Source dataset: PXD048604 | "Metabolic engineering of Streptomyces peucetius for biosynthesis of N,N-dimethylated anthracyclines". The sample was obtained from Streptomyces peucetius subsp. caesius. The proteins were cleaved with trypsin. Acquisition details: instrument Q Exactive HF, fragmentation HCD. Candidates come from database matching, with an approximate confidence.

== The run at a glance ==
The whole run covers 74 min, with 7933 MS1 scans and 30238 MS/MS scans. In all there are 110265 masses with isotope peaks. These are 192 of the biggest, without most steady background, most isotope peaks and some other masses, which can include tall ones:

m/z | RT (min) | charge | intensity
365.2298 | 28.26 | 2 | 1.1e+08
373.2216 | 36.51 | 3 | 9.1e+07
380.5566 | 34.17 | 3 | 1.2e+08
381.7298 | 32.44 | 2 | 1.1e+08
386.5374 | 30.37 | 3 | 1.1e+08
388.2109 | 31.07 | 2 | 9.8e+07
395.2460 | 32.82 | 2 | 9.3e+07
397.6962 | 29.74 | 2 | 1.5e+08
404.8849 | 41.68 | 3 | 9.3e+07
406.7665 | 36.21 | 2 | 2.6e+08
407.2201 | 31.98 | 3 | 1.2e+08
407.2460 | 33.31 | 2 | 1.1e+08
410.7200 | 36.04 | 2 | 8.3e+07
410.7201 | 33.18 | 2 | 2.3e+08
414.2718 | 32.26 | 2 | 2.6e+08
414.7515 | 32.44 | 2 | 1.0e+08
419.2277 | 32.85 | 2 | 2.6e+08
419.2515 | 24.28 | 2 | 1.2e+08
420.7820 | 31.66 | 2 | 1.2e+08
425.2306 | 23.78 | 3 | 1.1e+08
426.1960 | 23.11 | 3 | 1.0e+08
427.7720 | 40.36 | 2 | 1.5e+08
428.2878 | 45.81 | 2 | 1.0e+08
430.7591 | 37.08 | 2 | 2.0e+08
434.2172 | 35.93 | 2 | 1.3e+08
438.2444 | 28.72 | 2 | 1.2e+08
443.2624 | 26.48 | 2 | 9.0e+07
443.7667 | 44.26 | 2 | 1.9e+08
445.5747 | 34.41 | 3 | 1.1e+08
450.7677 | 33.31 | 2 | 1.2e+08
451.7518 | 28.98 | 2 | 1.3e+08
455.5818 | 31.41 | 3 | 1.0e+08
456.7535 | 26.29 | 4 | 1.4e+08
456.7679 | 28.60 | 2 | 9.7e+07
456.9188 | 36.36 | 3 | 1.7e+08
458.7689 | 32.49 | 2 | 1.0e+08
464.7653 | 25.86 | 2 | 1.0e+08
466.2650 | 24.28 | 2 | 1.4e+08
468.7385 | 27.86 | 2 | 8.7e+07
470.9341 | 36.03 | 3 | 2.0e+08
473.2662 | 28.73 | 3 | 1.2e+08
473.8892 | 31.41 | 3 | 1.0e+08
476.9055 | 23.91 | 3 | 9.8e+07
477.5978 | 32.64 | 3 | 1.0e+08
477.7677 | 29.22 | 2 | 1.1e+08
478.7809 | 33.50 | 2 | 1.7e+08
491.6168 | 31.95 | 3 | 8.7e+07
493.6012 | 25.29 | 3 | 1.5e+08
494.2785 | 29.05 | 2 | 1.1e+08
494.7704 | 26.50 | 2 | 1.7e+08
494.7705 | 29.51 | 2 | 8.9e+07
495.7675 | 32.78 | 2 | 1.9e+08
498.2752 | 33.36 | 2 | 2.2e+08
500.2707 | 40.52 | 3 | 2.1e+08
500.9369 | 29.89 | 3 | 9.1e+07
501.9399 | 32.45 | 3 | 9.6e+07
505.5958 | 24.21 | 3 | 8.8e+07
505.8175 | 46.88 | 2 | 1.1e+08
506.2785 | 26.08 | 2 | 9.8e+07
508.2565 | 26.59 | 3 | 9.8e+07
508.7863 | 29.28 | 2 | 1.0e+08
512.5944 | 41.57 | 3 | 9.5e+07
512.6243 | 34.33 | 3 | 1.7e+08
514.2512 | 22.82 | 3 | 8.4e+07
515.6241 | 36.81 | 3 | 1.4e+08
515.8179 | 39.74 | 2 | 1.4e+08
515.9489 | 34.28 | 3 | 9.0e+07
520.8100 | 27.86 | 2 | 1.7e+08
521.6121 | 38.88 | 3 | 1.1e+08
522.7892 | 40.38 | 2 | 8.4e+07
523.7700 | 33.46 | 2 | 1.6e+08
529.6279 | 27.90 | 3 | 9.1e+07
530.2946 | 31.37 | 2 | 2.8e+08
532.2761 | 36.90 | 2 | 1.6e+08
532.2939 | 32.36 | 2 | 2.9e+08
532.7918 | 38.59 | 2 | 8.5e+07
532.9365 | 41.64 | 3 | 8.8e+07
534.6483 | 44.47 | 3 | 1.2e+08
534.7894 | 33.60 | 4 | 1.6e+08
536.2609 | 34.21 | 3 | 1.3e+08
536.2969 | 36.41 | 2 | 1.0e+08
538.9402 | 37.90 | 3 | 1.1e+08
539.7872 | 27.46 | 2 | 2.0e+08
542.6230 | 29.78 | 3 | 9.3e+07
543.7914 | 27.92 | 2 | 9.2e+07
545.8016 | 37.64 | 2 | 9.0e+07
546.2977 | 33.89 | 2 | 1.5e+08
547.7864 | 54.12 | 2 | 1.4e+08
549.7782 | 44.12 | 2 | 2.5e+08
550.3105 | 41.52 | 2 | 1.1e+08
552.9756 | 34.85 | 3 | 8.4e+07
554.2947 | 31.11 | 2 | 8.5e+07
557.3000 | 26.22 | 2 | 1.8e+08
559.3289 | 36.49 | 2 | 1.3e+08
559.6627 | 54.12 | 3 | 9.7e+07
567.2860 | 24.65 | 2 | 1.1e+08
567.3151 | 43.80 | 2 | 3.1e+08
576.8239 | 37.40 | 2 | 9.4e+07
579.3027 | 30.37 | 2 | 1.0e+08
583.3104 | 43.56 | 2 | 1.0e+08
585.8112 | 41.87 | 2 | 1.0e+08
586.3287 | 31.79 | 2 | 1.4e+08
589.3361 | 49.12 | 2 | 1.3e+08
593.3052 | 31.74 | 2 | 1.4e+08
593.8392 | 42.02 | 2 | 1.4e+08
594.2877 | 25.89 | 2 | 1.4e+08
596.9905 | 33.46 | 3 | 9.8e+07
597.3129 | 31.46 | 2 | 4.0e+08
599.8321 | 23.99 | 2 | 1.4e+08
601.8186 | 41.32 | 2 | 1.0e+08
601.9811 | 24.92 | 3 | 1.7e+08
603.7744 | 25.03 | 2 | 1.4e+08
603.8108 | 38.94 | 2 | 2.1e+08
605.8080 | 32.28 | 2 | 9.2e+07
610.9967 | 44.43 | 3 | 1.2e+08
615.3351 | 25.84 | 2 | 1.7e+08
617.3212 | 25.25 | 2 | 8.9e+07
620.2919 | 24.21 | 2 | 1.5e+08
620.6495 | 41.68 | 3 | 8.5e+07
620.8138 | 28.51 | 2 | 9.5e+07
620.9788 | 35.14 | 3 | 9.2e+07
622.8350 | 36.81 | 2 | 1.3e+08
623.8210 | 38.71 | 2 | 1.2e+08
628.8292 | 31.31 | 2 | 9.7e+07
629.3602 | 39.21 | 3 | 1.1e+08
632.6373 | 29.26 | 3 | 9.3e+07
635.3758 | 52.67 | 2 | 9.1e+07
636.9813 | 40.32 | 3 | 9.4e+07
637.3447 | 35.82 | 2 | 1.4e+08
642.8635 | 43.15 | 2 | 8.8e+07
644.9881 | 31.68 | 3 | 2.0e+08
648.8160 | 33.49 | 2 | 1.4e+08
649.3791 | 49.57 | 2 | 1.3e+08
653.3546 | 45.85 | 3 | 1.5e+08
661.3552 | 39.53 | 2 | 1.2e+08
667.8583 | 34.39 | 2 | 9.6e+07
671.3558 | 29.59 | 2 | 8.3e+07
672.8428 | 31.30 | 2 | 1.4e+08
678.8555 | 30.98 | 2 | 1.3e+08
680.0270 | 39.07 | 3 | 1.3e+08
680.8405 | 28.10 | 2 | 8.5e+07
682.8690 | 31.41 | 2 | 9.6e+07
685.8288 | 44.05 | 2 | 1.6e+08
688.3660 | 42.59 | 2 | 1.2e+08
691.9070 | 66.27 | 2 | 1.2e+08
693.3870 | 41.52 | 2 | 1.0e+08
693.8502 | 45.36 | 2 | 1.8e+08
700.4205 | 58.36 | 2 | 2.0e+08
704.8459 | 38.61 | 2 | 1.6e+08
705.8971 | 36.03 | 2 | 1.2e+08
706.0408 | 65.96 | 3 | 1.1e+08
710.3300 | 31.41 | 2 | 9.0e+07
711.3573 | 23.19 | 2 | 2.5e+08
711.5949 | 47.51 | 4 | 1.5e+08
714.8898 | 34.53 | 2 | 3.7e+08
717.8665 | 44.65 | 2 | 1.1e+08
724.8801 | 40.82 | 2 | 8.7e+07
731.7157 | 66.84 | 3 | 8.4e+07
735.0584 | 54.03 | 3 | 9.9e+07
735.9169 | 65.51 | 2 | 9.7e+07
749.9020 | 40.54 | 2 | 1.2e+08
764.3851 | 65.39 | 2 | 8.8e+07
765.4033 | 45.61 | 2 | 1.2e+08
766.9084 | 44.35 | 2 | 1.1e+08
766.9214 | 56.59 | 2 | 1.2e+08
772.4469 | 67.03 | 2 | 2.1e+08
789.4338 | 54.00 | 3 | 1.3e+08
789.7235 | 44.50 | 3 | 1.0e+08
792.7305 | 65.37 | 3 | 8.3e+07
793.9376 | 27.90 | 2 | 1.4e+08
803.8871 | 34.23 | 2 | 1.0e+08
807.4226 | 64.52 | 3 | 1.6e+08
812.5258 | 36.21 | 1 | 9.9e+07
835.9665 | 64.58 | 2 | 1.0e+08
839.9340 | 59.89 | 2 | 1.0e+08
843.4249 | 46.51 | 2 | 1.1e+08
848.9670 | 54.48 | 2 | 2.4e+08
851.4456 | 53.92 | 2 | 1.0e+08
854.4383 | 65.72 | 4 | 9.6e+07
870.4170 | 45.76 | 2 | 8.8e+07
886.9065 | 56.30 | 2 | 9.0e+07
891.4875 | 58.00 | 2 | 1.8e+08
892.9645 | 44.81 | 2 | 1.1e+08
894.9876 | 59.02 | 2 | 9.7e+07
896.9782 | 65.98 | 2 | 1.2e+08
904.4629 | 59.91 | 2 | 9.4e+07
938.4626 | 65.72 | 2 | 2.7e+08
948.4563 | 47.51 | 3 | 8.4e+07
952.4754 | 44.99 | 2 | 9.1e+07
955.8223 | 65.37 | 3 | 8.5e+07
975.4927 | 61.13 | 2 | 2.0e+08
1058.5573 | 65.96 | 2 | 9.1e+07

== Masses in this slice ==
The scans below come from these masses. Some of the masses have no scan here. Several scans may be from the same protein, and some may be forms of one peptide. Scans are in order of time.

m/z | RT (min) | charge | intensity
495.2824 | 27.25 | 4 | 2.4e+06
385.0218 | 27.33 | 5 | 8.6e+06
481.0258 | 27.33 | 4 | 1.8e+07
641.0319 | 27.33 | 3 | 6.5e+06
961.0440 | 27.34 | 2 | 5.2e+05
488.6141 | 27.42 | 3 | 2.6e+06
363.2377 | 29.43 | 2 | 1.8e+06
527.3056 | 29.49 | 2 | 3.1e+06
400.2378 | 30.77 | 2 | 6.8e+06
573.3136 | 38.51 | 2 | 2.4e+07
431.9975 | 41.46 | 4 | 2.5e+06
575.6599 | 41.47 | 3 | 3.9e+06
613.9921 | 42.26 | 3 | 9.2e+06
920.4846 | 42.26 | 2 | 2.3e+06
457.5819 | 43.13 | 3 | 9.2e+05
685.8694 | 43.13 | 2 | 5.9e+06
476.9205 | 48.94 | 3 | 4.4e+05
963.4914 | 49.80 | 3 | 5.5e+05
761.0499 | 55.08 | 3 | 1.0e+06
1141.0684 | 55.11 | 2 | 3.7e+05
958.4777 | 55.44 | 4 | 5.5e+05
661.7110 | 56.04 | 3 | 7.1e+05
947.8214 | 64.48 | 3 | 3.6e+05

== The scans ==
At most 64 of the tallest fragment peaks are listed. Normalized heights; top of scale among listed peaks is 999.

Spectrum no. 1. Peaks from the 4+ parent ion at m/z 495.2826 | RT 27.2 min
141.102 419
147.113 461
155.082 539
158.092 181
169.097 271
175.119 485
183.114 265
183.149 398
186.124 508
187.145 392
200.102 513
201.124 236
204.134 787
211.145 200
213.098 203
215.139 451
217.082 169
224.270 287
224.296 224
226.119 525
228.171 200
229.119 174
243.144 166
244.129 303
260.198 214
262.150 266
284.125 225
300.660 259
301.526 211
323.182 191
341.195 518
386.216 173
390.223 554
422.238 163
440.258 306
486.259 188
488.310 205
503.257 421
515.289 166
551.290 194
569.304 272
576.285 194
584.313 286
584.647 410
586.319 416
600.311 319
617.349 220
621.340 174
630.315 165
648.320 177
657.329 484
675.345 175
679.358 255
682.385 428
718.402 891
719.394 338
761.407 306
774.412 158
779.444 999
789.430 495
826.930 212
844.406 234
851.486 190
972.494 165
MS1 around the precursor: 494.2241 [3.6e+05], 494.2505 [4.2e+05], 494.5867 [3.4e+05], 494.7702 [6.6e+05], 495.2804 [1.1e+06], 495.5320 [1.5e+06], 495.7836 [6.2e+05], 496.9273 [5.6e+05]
Likeliest peptide: VKVDK[Carbamidomethyl]SELDKPLEVHGK
Estimated confidence: unlikely
Could also be: VKVDKSELDK[Carbamidomethyl]PLEVHGK (unlikely); [Carbamidomethyl]-VKVDKSELDKPLEVHGK (unlikely); VKVDKSE[Carbamidomethyl]LDKPLEVHGK (unlikely)
Explained peaks for the first candidate: 147.113 [y1], 186.124 [y2-18], 204.134 [y2], 211.145 [b2-17], 228.171 [b2], 323.182 [y3-18], 341.195 [y3], 390.223 [y7(2+)], 422.238 [b7(2+)], 440.258 [y4], 486.259 [internal ELDK], 551.290 [y14(3+)], 569.304 [y5], 584.313 [y15(3+)], 584.647 [y15(3+) iso1], 682.385 [y6], 761.407 [b13-17(2+)], 779.444 [y7]

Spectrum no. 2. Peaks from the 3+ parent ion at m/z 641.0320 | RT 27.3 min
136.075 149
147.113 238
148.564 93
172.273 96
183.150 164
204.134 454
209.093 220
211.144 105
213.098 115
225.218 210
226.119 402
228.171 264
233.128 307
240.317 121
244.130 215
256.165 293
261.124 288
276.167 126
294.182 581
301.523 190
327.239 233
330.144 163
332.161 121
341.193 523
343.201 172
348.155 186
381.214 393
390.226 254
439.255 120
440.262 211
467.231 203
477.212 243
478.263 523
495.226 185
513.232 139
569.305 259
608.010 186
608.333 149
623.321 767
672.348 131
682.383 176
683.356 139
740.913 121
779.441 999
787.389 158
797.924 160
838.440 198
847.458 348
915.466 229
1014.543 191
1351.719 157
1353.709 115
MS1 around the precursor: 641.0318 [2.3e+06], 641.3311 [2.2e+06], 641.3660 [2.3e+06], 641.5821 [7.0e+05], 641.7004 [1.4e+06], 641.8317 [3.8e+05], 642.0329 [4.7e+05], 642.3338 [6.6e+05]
Likeliest peptide: VKVDKSELDKPLEVHGK
Estimated confidence: confident
Explained peaks: 147.113 [y1], 204.134 [y2], 211.144 [b2-17], 228.171 [b2], 244.130 [internal DK], 327.239 [b3], 341.193 [y3], 343.201 [internal KVD], 390.226 [y7(2+)], 439.255 [internal PLEV], 440.262 [y4], 569.305 [y5], 608.010 [y16(3+)], 682.383 [y6], 779.441 [y7], 797.924 [y14(2+)], 847.458 [y15(2+)], 1014.543 [b9], 1351.719 [y12]

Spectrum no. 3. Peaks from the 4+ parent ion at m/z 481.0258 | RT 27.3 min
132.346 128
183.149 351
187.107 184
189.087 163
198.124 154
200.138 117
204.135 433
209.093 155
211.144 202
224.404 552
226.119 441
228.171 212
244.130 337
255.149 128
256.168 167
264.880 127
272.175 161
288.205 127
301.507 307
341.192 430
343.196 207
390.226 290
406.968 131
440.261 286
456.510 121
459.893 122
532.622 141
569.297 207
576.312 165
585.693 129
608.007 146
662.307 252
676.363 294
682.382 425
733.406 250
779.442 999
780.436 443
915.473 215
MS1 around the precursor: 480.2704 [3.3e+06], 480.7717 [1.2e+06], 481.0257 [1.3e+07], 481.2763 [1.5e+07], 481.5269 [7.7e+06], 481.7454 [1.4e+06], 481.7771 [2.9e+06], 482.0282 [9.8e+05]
The same neutral mass as scan 2, at another charge and at about the same time. Recurring here: that scan's y2, y3, y4, y5, y6, y7, y7(2+) and y16(3+).
Likeliest peptide: VKVDKSELDKPLEVHGK
Estimated confidence: confident
Explained peaks: 187.107 [y2-17], 204.135 [y2], 211.144 [b2-17], 228.171 [b2], 244.130 [internal DK], 341.192 [y3], 343.196 [internal KVD], 390.226 [y7(2+)], 440.261 [y4], 569.297 [y5], 576.312 [internal PLEVH], 608.007 [y16(3+)], 676.363 [y12(2+)], 682.382 [y6], 779.442 [y7]

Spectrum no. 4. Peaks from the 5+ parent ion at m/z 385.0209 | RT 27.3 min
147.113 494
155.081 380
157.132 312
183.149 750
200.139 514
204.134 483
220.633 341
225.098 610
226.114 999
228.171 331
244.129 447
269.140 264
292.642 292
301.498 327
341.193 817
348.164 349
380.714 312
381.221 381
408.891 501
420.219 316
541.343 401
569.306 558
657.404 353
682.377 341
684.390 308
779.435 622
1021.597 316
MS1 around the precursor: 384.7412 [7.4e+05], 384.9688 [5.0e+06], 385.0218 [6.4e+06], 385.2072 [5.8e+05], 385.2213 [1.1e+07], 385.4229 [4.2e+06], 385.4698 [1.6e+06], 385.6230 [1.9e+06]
The same neutral mass as scan 3, at another charge and at about the same time. The peaks in common include scan 3's b2, y2, y3, y5, y6 and y7.
Likeliest peptide: VKVDKSELDKPLEVHGK
Estimated confidence: confident
Explained peaks: 147.113 [y1], 204.134 [y2], 220.633 [y4(2+)], 228.171 [b2], 341.193 [y3], 381.221 [y7-18(2+)], 569.306 [y5], 657.404 [b6], 682.377 [y6], 779.435 [y7]

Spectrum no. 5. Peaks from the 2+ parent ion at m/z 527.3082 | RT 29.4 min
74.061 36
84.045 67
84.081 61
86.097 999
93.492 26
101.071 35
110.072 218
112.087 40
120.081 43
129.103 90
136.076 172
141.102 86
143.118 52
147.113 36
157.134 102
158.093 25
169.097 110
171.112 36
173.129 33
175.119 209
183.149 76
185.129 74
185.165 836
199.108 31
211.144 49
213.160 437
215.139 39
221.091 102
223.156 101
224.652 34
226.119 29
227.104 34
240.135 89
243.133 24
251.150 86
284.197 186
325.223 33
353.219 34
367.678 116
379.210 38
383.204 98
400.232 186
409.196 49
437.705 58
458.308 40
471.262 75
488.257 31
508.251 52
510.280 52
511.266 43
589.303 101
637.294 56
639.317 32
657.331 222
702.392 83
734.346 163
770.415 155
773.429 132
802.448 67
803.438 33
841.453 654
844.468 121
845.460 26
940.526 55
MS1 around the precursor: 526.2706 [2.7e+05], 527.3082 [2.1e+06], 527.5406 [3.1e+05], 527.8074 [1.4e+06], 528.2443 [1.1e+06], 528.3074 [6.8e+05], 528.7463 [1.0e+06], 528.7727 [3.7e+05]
Likeliest peptide: IVALEQPQR
Estimated confidence: confident
Explained peaks: 84.045 [immonium E-18], 86.097 [immonium L/I], 101.071 [immonium Q], 112.087 [immonium R-17], 143.118 [internal VA-28], 157.134 [internal AL-28], 158.093 [y1-17], 171.112 [internal VA], 175.119 [y1], 185.129 [internal AL], 185.165 [a2], 213.160 [b2], 215.139 [internal LE-28], 226.119 [internal QP], 243.133 [internal LE], 284.197 [b3], 383.204 [y3-17], 400.232 [y3], 510.280 [y4-18], 511.266 [y4-17], 639.317 [y5-18], 657.331 [y5], 770.415 [y6], 841.453 [y7], 940.526 [y8]
Likely also present: YGTPEEFGR, charge 2, m/z 528.25; its peaks: 221.091 [b2], 379.210 [y3], 508.251 [y4], 637.294 [y5], 734.346 [y6]

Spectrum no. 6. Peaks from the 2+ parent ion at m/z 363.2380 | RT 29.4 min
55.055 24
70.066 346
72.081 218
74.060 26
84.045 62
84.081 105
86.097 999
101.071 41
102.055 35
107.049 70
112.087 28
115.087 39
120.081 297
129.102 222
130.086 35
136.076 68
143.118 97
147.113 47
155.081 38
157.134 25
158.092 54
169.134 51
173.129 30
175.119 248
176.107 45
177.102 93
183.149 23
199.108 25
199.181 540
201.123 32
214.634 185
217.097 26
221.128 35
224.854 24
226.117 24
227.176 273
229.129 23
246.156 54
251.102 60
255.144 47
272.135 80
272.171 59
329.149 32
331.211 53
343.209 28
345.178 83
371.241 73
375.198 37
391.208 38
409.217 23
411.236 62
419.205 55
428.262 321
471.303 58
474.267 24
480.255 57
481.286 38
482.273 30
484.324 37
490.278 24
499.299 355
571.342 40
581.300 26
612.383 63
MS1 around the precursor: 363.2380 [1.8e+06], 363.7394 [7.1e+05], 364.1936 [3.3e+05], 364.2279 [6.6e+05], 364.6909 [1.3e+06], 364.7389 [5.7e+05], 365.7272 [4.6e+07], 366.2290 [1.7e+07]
Likeliest peptide: LLAPGVR
Estimated confidence: probable
Explained peaks: 70.066 [immonium P], 72.081 [immonium V], 86.097 [immonium L/I], 112.087 [immonium R-17], 155.081 [internal PG], 158.092 [y1-17], 175.119 [y1], 199.181 [a2], 214.634 [y4(2+)], 226.117 [internal APG], 227.176 [b2], 331.211 [y3], 411.236 [y4-17], 428.262 [y4], 482.273 [y5-17], 499.299 [y5], 612.383 [y6]

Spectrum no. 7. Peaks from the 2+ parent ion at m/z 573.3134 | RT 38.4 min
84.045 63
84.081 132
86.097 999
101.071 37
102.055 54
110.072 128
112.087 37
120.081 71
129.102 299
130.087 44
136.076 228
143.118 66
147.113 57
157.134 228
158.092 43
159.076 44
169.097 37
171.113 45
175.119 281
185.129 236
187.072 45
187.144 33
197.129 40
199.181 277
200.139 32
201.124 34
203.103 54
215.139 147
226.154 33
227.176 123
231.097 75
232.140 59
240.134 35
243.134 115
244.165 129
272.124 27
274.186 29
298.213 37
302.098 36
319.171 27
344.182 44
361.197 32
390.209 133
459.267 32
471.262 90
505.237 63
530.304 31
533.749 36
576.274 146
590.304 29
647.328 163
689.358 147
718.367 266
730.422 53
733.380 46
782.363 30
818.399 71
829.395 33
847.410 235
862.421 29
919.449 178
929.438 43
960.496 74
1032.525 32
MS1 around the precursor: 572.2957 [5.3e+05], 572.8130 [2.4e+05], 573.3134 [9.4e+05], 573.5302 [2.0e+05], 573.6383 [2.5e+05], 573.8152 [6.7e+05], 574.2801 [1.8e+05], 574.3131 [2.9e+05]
Likeliest peptide: LLTELADASGR
Estimated confidence: confident
From: Cytochrome P-450 monooxygenase DoxA (doxA, Q93MI2)
Explained peaks: 84.045 [immonium E-18], 86.097 [immonium L/I], 102.055 [immonium E], 112.087 [immonium R-17], 158.092 [y1-17], 175.119 [y1], 199.181 [a2], 227.176 [b2], 232.140 [y2], 319.171 [y3], 344.182 [internal LTE], 390.209 [y4], 505.237 [y5], 576.274 [y6], 689.358 [y7], 818.399 [y8], 919.449 [y9], 1032.525 [y10]

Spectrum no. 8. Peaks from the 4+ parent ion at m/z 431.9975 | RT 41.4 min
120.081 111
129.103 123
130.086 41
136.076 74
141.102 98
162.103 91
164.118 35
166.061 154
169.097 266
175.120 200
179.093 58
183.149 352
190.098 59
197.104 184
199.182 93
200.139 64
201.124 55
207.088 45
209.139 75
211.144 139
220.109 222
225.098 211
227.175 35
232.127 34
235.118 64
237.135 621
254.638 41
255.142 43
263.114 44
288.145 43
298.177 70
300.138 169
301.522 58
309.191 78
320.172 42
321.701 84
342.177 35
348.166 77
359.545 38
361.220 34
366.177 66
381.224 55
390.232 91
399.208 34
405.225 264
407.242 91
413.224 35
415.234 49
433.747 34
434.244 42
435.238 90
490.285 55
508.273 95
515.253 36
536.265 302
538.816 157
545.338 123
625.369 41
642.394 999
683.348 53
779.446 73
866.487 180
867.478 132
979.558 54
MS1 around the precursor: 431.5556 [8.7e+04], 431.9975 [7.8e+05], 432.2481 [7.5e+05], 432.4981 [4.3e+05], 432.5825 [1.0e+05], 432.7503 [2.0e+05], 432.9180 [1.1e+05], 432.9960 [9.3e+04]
Likeliest peptide: VHPAMIPLSHPLASVR
Estimated confidence: confident
From: Homoserine dehydrogenase (OGH68_24980, A0ABY6IKF8)
Explained peaks: 141.102 [internal PA-28], 169.097 [internal PA], 175.120 [y1], 183.149 [internal IP-28], 197.104 [internal SH-28], 201.124 [internal LS], 207.088 [internal SH-18], 209.139 [a2], 211.144 [internal IP], 225.098 [internal SH], 235.118 [internal HP], 237.135 [b2], 298.177 [internal PLS], 300.138 [internal PAM], 321.701 [y6(2+)], 359.545 [y10(3+)], 361.220 [y3], 381.224 [y7-18(2+)], 390.232 [y7(2+)], 405.225 [b4], 413.224 [internal PAMI], 415.234 [y4-17], 433.747 [y8(2+)], 435.238 [internal PLSH], 490.285 [y9(2+)], 508.273 [a5], 536.265 [b5], 538.816 [y10(2+)], 545.338 [y5], 625.369 [y6-17], 642.394 [y6], 779.446 [y7], 866.487 [y8], 979.558 [y9]

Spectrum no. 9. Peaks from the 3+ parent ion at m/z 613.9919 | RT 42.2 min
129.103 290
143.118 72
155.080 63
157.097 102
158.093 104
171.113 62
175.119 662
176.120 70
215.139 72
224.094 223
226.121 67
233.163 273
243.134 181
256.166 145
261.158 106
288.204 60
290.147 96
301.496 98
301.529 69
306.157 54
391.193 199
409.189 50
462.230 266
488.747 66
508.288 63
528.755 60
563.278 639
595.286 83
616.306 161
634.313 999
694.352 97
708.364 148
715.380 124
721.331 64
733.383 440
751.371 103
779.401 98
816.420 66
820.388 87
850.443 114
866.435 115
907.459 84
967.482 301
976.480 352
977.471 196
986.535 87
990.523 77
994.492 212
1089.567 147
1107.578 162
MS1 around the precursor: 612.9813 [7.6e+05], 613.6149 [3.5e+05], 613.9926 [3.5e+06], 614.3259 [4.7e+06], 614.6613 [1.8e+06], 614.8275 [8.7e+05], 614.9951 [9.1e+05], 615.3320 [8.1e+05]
Likeliest peptide: GVVVSHDGVGSLVATATDR
Estimated confidence: confident
Explained peaks: 129.103 [a2], 143.118 [internal VA-28], 157.097 [b2], 158.093 [y1-17], 171.113 [internal VA], 175.119 [y1], 256.166 [b3], 290.147 [y2], 391.193 [y3], 462.230 [y4], 488.747 [b11-18(2+)], 563.278 [y5], 616.306 [y6-18], 634.313 [y6], 694.352 [b7], 715.380 [y7-18], 733.383 [y7], 751.371 [b8], 850.443 [b9], 907.459 [b10], 976.480 [b11-18], 990.523 [y10], 994.492 [b11], 1089.567 [b12-18], 1107.578 [b12]

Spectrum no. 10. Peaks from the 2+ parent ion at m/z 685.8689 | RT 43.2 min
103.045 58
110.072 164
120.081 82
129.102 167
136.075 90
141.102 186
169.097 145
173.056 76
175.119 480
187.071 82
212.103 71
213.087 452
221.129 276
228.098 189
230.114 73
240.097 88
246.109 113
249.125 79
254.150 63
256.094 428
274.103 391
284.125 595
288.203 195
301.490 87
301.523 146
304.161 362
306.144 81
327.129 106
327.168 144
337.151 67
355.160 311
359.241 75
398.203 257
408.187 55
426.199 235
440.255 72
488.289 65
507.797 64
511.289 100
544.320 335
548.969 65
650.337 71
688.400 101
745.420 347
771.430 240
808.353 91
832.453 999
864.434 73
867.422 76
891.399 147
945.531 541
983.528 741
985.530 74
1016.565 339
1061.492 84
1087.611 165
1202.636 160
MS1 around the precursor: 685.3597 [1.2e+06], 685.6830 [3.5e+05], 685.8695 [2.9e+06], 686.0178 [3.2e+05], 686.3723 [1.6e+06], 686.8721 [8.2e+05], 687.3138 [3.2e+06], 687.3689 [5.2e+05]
Likeliest peptide: APDAALSGTVEALR
Estimated confidence: confident
From: Homoserine dehydrogenase (OGH68_24980, A0ABY6IKF8)
Explained peaks: 141.102 [a2], 169.097 [b2], 175.119 [y1], 187.071 [internal DA], 213.087 [internal PD], 228.098 [internal SGT-18], 246.109 [internal SGT], 284.125 [b3], 288.203 [y2], 327.168 [a4], 337.151 [b4-18], 355.160 [b4], 359.241 [y3], 398.203 [a5], 408.187 [b5-18], 426.199 [b5], 688.400 [y6], 745.420 [y7], 832.453 [y8], 945.531 [y9], 1016.565 [y10], 1087.611 [y11], 1202.636 [y12]

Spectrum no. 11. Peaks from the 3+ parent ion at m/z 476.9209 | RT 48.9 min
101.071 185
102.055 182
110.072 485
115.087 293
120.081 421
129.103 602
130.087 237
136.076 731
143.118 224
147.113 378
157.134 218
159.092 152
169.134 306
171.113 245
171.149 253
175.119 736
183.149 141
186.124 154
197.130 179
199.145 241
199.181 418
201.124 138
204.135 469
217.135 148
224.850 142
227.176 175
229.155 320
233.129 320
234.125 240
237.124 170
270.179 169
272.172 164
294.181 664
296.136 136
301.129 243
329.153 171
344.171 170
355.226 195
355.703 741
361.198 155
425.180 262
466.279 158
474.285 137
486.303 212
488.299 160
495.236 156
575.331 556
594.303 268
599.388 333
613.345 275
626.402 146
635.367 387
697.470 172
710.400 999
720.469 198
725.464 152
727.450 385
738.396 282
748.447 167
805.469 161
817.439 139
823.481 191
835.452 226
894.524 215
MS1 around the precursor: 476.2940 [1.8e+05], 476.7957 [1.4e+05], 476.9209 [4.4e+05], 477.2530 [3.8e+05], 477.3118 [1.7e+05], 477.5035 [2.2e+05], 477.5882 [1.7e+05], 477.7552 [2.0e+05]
Likeliest peptide: YHPPVPYTLWR
Estimated confidence: confident
From: Cytochrome P-450 monooxygenase DoxA (doxA, Q93MI2)
Explained peaks: 110.072 [immonium H], 136.076 [immonium Y], 159.092 [immonium W], 175.119 [y1], 294.181 [internal PPV], 301.129 [b2], 344.171 [y2-17], 361.198 [y2], 474.285 [y3], 495.236 [b4], 575.331 [y4], 594.303 [b5], 738.396 [y5], 817.439 [y6-18], 835.452 [y6]
Likely also present: GTHEPYEVVALPFYKR, charge 4, m/z 477.25; its peaks: 296.136 [b3], 425.180 [b4], 466.279 [y3], 613.345 [y4], 710.400 [y5], 823.481 [y6], 894.524 [y7]

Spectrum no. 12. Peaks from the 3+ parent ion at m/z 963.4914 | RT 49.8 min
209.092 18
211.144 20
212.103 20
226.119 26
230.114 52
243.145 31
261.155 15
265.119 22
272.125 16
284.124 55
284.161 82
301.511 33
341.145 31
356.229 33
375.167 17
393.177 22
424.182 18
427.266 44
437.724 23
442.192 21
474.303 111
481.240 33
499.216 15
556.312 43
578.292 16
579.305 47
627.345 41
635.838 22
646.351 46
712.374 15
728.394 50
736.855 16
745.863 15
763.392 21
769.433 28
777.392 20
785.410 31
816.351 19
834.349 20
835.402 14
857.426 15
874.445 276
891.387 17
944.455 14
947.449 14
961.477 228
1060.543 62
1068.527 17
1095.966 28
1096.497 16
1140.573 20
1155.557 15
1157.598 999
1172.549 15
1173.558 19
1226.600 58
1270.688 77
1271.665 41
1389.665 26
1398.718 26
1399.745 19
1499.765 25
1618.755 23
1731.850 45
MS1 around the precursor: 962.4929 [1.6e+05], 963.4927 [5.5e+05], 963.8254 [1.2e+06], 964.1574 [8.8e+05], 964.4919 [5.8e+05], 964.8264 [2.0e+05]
Likeliest peptide: NKLAEATGPGESAYTQLPVSPMGDVVTR
Estimated confidence: confident
From: Homoserine dehydrogenase (OGH68_24980, A0ABY6IKF8)
Explained peaks: 211.144 [internal LP], 212.103 [internal GPG], 226.119 [b2-17], 230.114 [internal TQ], 243.145 [b2], 265.119 [internal YT], 272.125 [internal AEA], 284.124 [internal PGE], 284.161 [internal PVS], 341.145 [internal GPGE], 356.229 [b3], 375.167 [internal YTQ-18], 393.177 [internal YTQ], 427.266 [b4], 437.724 [y8(2+)], 442.192 [internal PGESA], 474.303 [y4], 481.240 [y9(2+)], 556.312 [b5], 578.292 [b12(2+)], 579.305 [y11(2+)], 627.345 [b6], 635.838 [y12(2+)], 646.351 [y6], 728.394 [b7], 736.855 [b15-18(2+)], 745.863 [b15(2+)], 777.392 [y7], 785.410 [b8], 857.426 [y8-17], 874.445 [y8], 944.455 [y9-17], 961.477 [y9], 1060.543 [y10], 1068.527 [b11], 1140.573 [y11-17], 1155.557 [b12], 1157.598 [y11], 1226.600 [b13], 1270.688 [y12], 1389.665 [b14], 1618.755 [b16], 1731.850 [b17]

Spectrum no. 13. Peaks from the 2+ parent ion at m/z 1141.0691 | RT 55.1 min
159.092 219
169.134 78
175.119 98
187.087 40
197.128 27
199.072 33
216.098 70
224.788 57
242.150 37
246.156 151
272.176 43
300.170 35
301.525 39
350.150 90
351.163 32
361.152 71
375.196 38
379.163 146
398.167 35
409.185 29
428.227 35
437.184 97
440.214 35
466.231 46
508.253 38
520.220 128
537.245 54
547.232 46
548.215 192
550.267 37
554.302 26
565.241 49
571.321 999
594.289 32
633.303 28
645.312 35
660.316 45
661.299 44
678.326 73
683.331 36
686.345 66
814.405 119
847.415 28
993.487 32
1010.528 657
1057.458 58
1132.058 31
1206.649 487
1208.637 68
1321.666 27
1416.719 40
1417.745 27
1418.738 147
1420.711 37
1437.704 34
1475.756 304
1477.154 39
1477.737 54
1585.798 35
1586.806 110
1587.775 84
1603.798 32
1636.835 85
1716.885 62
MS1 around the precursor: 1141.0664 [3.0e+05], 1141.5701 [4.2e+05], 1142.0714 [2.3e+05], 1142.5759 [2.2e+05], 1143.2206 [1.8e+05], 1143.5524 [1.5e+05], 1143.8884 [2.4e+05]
Likeliest peptide: QSYWLQGPDPVPVGADPVEAR
Estimated confidence: confident
Explained peaks: 159.092 [immonium W], 169.134 [internal PV-28], 175.119 [y1], 197.128 [internal PV], 199.072 [b2-17], 216.098 [b2], 242.150 [internal LQ], 246.156 [y2], 272.176 [internal WL-28], 300.170 [internal WL], 350.150 [internal YW], 351.163 [a3], 361.152 [b3-18], 375.196 [y3], 379.163 [b3], 398.167 [internal QGPD], 428.227 [internal WLQ], 437.184 [internal SYW], 440.214 [internal PVGAD], 537.245 [a4], 547.232 [b4-18], 548.215 [b4-17], 550.267 [internal SYWL], 565.241 [b4], 571.321 [y5], 660.316 [b5-18], 661.299 [b5-17], 678.326 [b5], 686.345 [y6], 814.405 [y8], 1010.528 [y10], 1132.058 [precursor-18(2+)], 1206.649 [y12], 1321.666 [y13], 1418.738 [y14], 1475.756 [y15], 1585.798 [y16-18], 1603.798 [y16], 1716.885 [y17]

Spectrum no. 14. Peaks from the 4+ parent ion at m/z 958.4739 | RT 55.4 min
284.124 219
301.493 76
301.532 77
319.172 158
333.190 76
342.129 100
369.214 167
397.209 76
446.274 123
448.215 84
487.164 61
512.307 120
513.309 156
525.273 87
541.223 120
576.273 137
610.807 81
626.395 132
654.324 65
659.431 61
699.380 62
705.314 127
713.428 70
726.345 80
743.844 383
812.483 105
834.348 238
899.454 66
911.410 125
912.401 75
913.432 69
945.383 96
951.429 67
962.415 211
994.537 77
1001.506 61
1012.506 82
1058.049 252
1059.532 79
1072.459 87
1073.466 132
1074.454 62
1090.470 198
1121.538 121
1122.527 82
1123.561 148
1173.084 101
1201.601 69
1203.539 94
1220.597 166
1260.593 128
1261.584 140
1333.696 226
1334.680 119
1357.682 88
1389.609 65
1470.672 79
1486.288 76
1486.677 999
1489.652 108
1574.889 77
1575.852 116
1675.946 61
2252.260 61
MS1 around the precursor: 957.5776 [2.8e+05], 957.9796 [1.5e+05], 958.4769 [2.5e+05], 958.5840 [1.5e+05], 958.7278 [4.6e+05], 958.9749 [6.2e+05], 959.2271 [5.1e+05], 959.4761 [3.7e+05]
Likeliest peptide: GEGPMAPRDPIVLKLPEDAQMVPEGIQQEEQEGSR
Estimated confidence: confident
Explained peaks: 284.124 [internal EGP], 319.172 [y3], 342.129 [internal PED], 397.209 [internal PEGI], 448.215 [y4], 541.223 [internal PEDAQ], 576.273 [y5], 610.807 [b12(2+)], 705.314 [y6], 743.844 [y13(2+)], 834.348 [y7], 911.410 [b9], 945.383 [y8-17], 962.415 [y8], 1012.506 [y27(3+)], 1058.049 [b20(2+)], 1072.459 [y9-18], 1073.466 [y9-17], 1090.470 [y9], 1121.538 [b11], 1123.561 [b21(2+)], 1173.084 [b22(2+)], 1203.539 [y10], 1220.597 [b12], 1260.593 [y11], 1333.696 [b13], 1389.609 [y12], 1486.677 [y13], 1574.889 [b15]

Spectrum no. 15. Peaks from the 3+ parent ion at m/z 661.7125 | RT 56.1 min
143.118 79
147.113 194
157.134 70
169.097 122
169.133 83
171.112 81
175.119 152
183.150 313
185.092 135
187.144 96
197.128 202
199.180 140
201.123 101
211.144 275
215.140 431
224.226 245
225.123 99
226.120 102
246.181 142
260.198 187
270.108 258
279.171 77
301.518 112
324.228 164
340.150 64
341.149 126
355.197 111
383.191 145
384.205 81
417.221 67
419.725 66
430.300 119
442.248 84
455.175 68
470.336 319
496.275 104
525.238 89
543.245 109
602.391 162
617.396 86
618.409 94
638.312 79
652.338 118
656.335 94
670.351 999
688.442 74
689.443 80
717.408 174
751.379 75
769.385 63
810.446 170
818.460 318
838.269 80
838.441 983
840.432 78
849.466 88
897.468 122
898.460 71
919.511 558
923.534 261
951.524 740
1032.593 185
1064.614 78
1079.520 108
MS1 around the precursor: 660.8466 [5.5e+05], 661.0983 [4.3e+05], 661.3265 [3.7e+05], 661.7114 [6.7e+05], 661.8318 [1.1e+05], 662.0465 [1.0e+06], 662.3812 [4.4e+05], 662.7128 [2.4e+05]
Likeliest peptide: VREGIDPALITTDATALVK
Estimated confidence: confident
From: Homoserine dehydrogenase (OGH68_24980, A0ABY6IKF8)
Explained peaks: 143.118 [internal GI-28], 147.113 [y1], 169.097 [internal PA], 171.112 [internal GI], 187.144 [internal IT-28], 197.128 [internal IT-18], 215.140 [internal IT], 246.181 [y2], 383.191 [internal GIDP], 384.205 [b7(2+)], 419.725 [b8(2+)], 430.300 [y4], 602.391 [y6], 652.338 [b6-18], 670.351 [b6], 717.408 [y7], 810.446 [a8], 818.460 [y8], 838.441 [b8], 919.511 [y9], 923.534 [a9], 951.524 [b9], 1032.593 [y10], 1064.614 [b10]

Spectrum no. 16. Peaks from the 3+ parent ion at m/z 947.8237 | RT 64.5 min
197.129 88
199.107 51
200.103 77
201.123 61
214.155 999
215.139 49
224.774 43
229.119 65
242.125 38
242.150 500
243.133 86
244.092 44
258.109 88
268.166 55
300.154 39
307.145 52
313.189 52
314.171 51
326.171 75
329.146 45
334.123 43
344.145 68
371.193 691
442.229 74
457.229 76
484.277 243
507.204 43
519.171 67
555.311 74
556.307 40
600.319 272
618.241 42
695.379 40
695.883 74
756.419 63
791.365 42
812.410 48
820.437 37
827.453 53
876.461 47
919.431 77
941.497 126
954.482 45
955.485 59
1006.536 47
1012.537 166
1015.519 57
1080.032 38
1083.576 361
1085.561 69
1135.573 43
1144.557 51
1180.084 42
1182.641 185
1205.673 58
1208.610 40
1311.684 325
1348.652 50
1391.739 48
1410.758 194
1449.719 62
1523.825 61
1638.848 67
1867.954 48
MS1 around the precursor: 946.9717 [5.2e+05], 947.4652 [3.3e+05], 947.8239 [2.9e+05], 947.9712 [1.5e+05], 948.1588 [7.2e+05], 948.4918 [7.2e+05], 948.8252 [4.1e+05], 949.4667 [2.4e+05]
Likeliest peptide: unidentified

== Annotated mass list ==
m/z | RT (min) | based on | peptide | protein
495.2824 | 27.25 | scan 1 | VKVDK[Carbamidomethyl]SELDKPLEVHGK (only a guess) | -
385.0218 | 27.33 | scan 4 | VKVDKSELDKPLEVHGK | -
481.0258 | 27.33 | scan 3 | VKVDKSELDKPLEVHGK | -
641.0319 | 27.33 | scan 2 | VKVDKSELDKPLEVHGK | -
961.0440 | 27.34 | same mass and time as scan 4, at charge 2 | VKVDKSELDKPLEVHGK | -
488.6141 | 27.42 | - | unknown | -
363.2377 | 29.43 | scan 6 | LLAPGVR | -
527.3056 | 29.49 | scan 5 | IVALEQPQR | -
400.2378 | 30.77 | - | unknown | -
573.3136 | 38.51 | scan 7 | LLTELADASGR | doxA
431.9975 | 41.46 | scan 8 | VHPAMIPLSHPLASVR | Homoserine dehydrogenase (A0ABY6IKF8)
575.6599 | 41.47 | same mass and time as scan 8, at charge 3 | VHPAMIPLSHPLASVR | Homoserine dehydrogenase (A0ABY6IKF8)
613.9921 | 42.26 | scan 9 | GVVVSHDGVGSLVATATDR | -
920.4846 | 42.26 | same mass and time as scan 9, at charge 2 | GVVVSHDGVGSLVATATDR | -
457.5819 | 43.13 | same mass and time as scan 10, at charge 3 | APDAALSGTVEALR | Homoserine dehydrogenase (A0ABY6IKF8)
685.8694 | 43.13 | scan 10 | APDAALSGTVEALR | Homoserine dehydrogenase (A0ABY6IKF8)
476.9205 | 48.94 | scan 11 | YHPPVPYTLWR | doxA
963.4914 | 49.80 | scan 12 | NKLAEATGPGESAYTQLPVSPMGDVVTR | Homoserine dehydrogenase (A0ABY6IKF8)
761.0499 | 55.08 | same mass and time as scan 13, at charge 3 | QSYWLQGPDPVPVGADPVEAR | -
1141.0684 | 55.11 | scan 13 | QSYWLQGPDPVPVGADPVEAR | -
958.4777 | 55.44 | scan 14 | GEGPMAPRDPIVLKLPEDAQMVPEGIQQEEQEGSR | -
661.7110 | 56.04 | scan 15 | VREGIDPALITTDATALVK | Homoserine dehydrogenase (A0ABY6IKF8)
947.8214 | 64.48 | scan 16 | unknown | -

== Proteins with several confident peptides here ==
- Scans 7 and 11: 2 peptides of Cytochrome P-450 monooxygenase DoxA (doxA, Q93MI2). These scans cover residues 133-143 and 299-309 of its 420 residues.
- Scans 8, 10, 12 and 15: 4 peptides of Homoserine dehydrogenase (OGH68_24980, A0ABY6IKF8). These scans cover residues 52-70, 266-281, 323-350 and 399-412 of its 429 residues.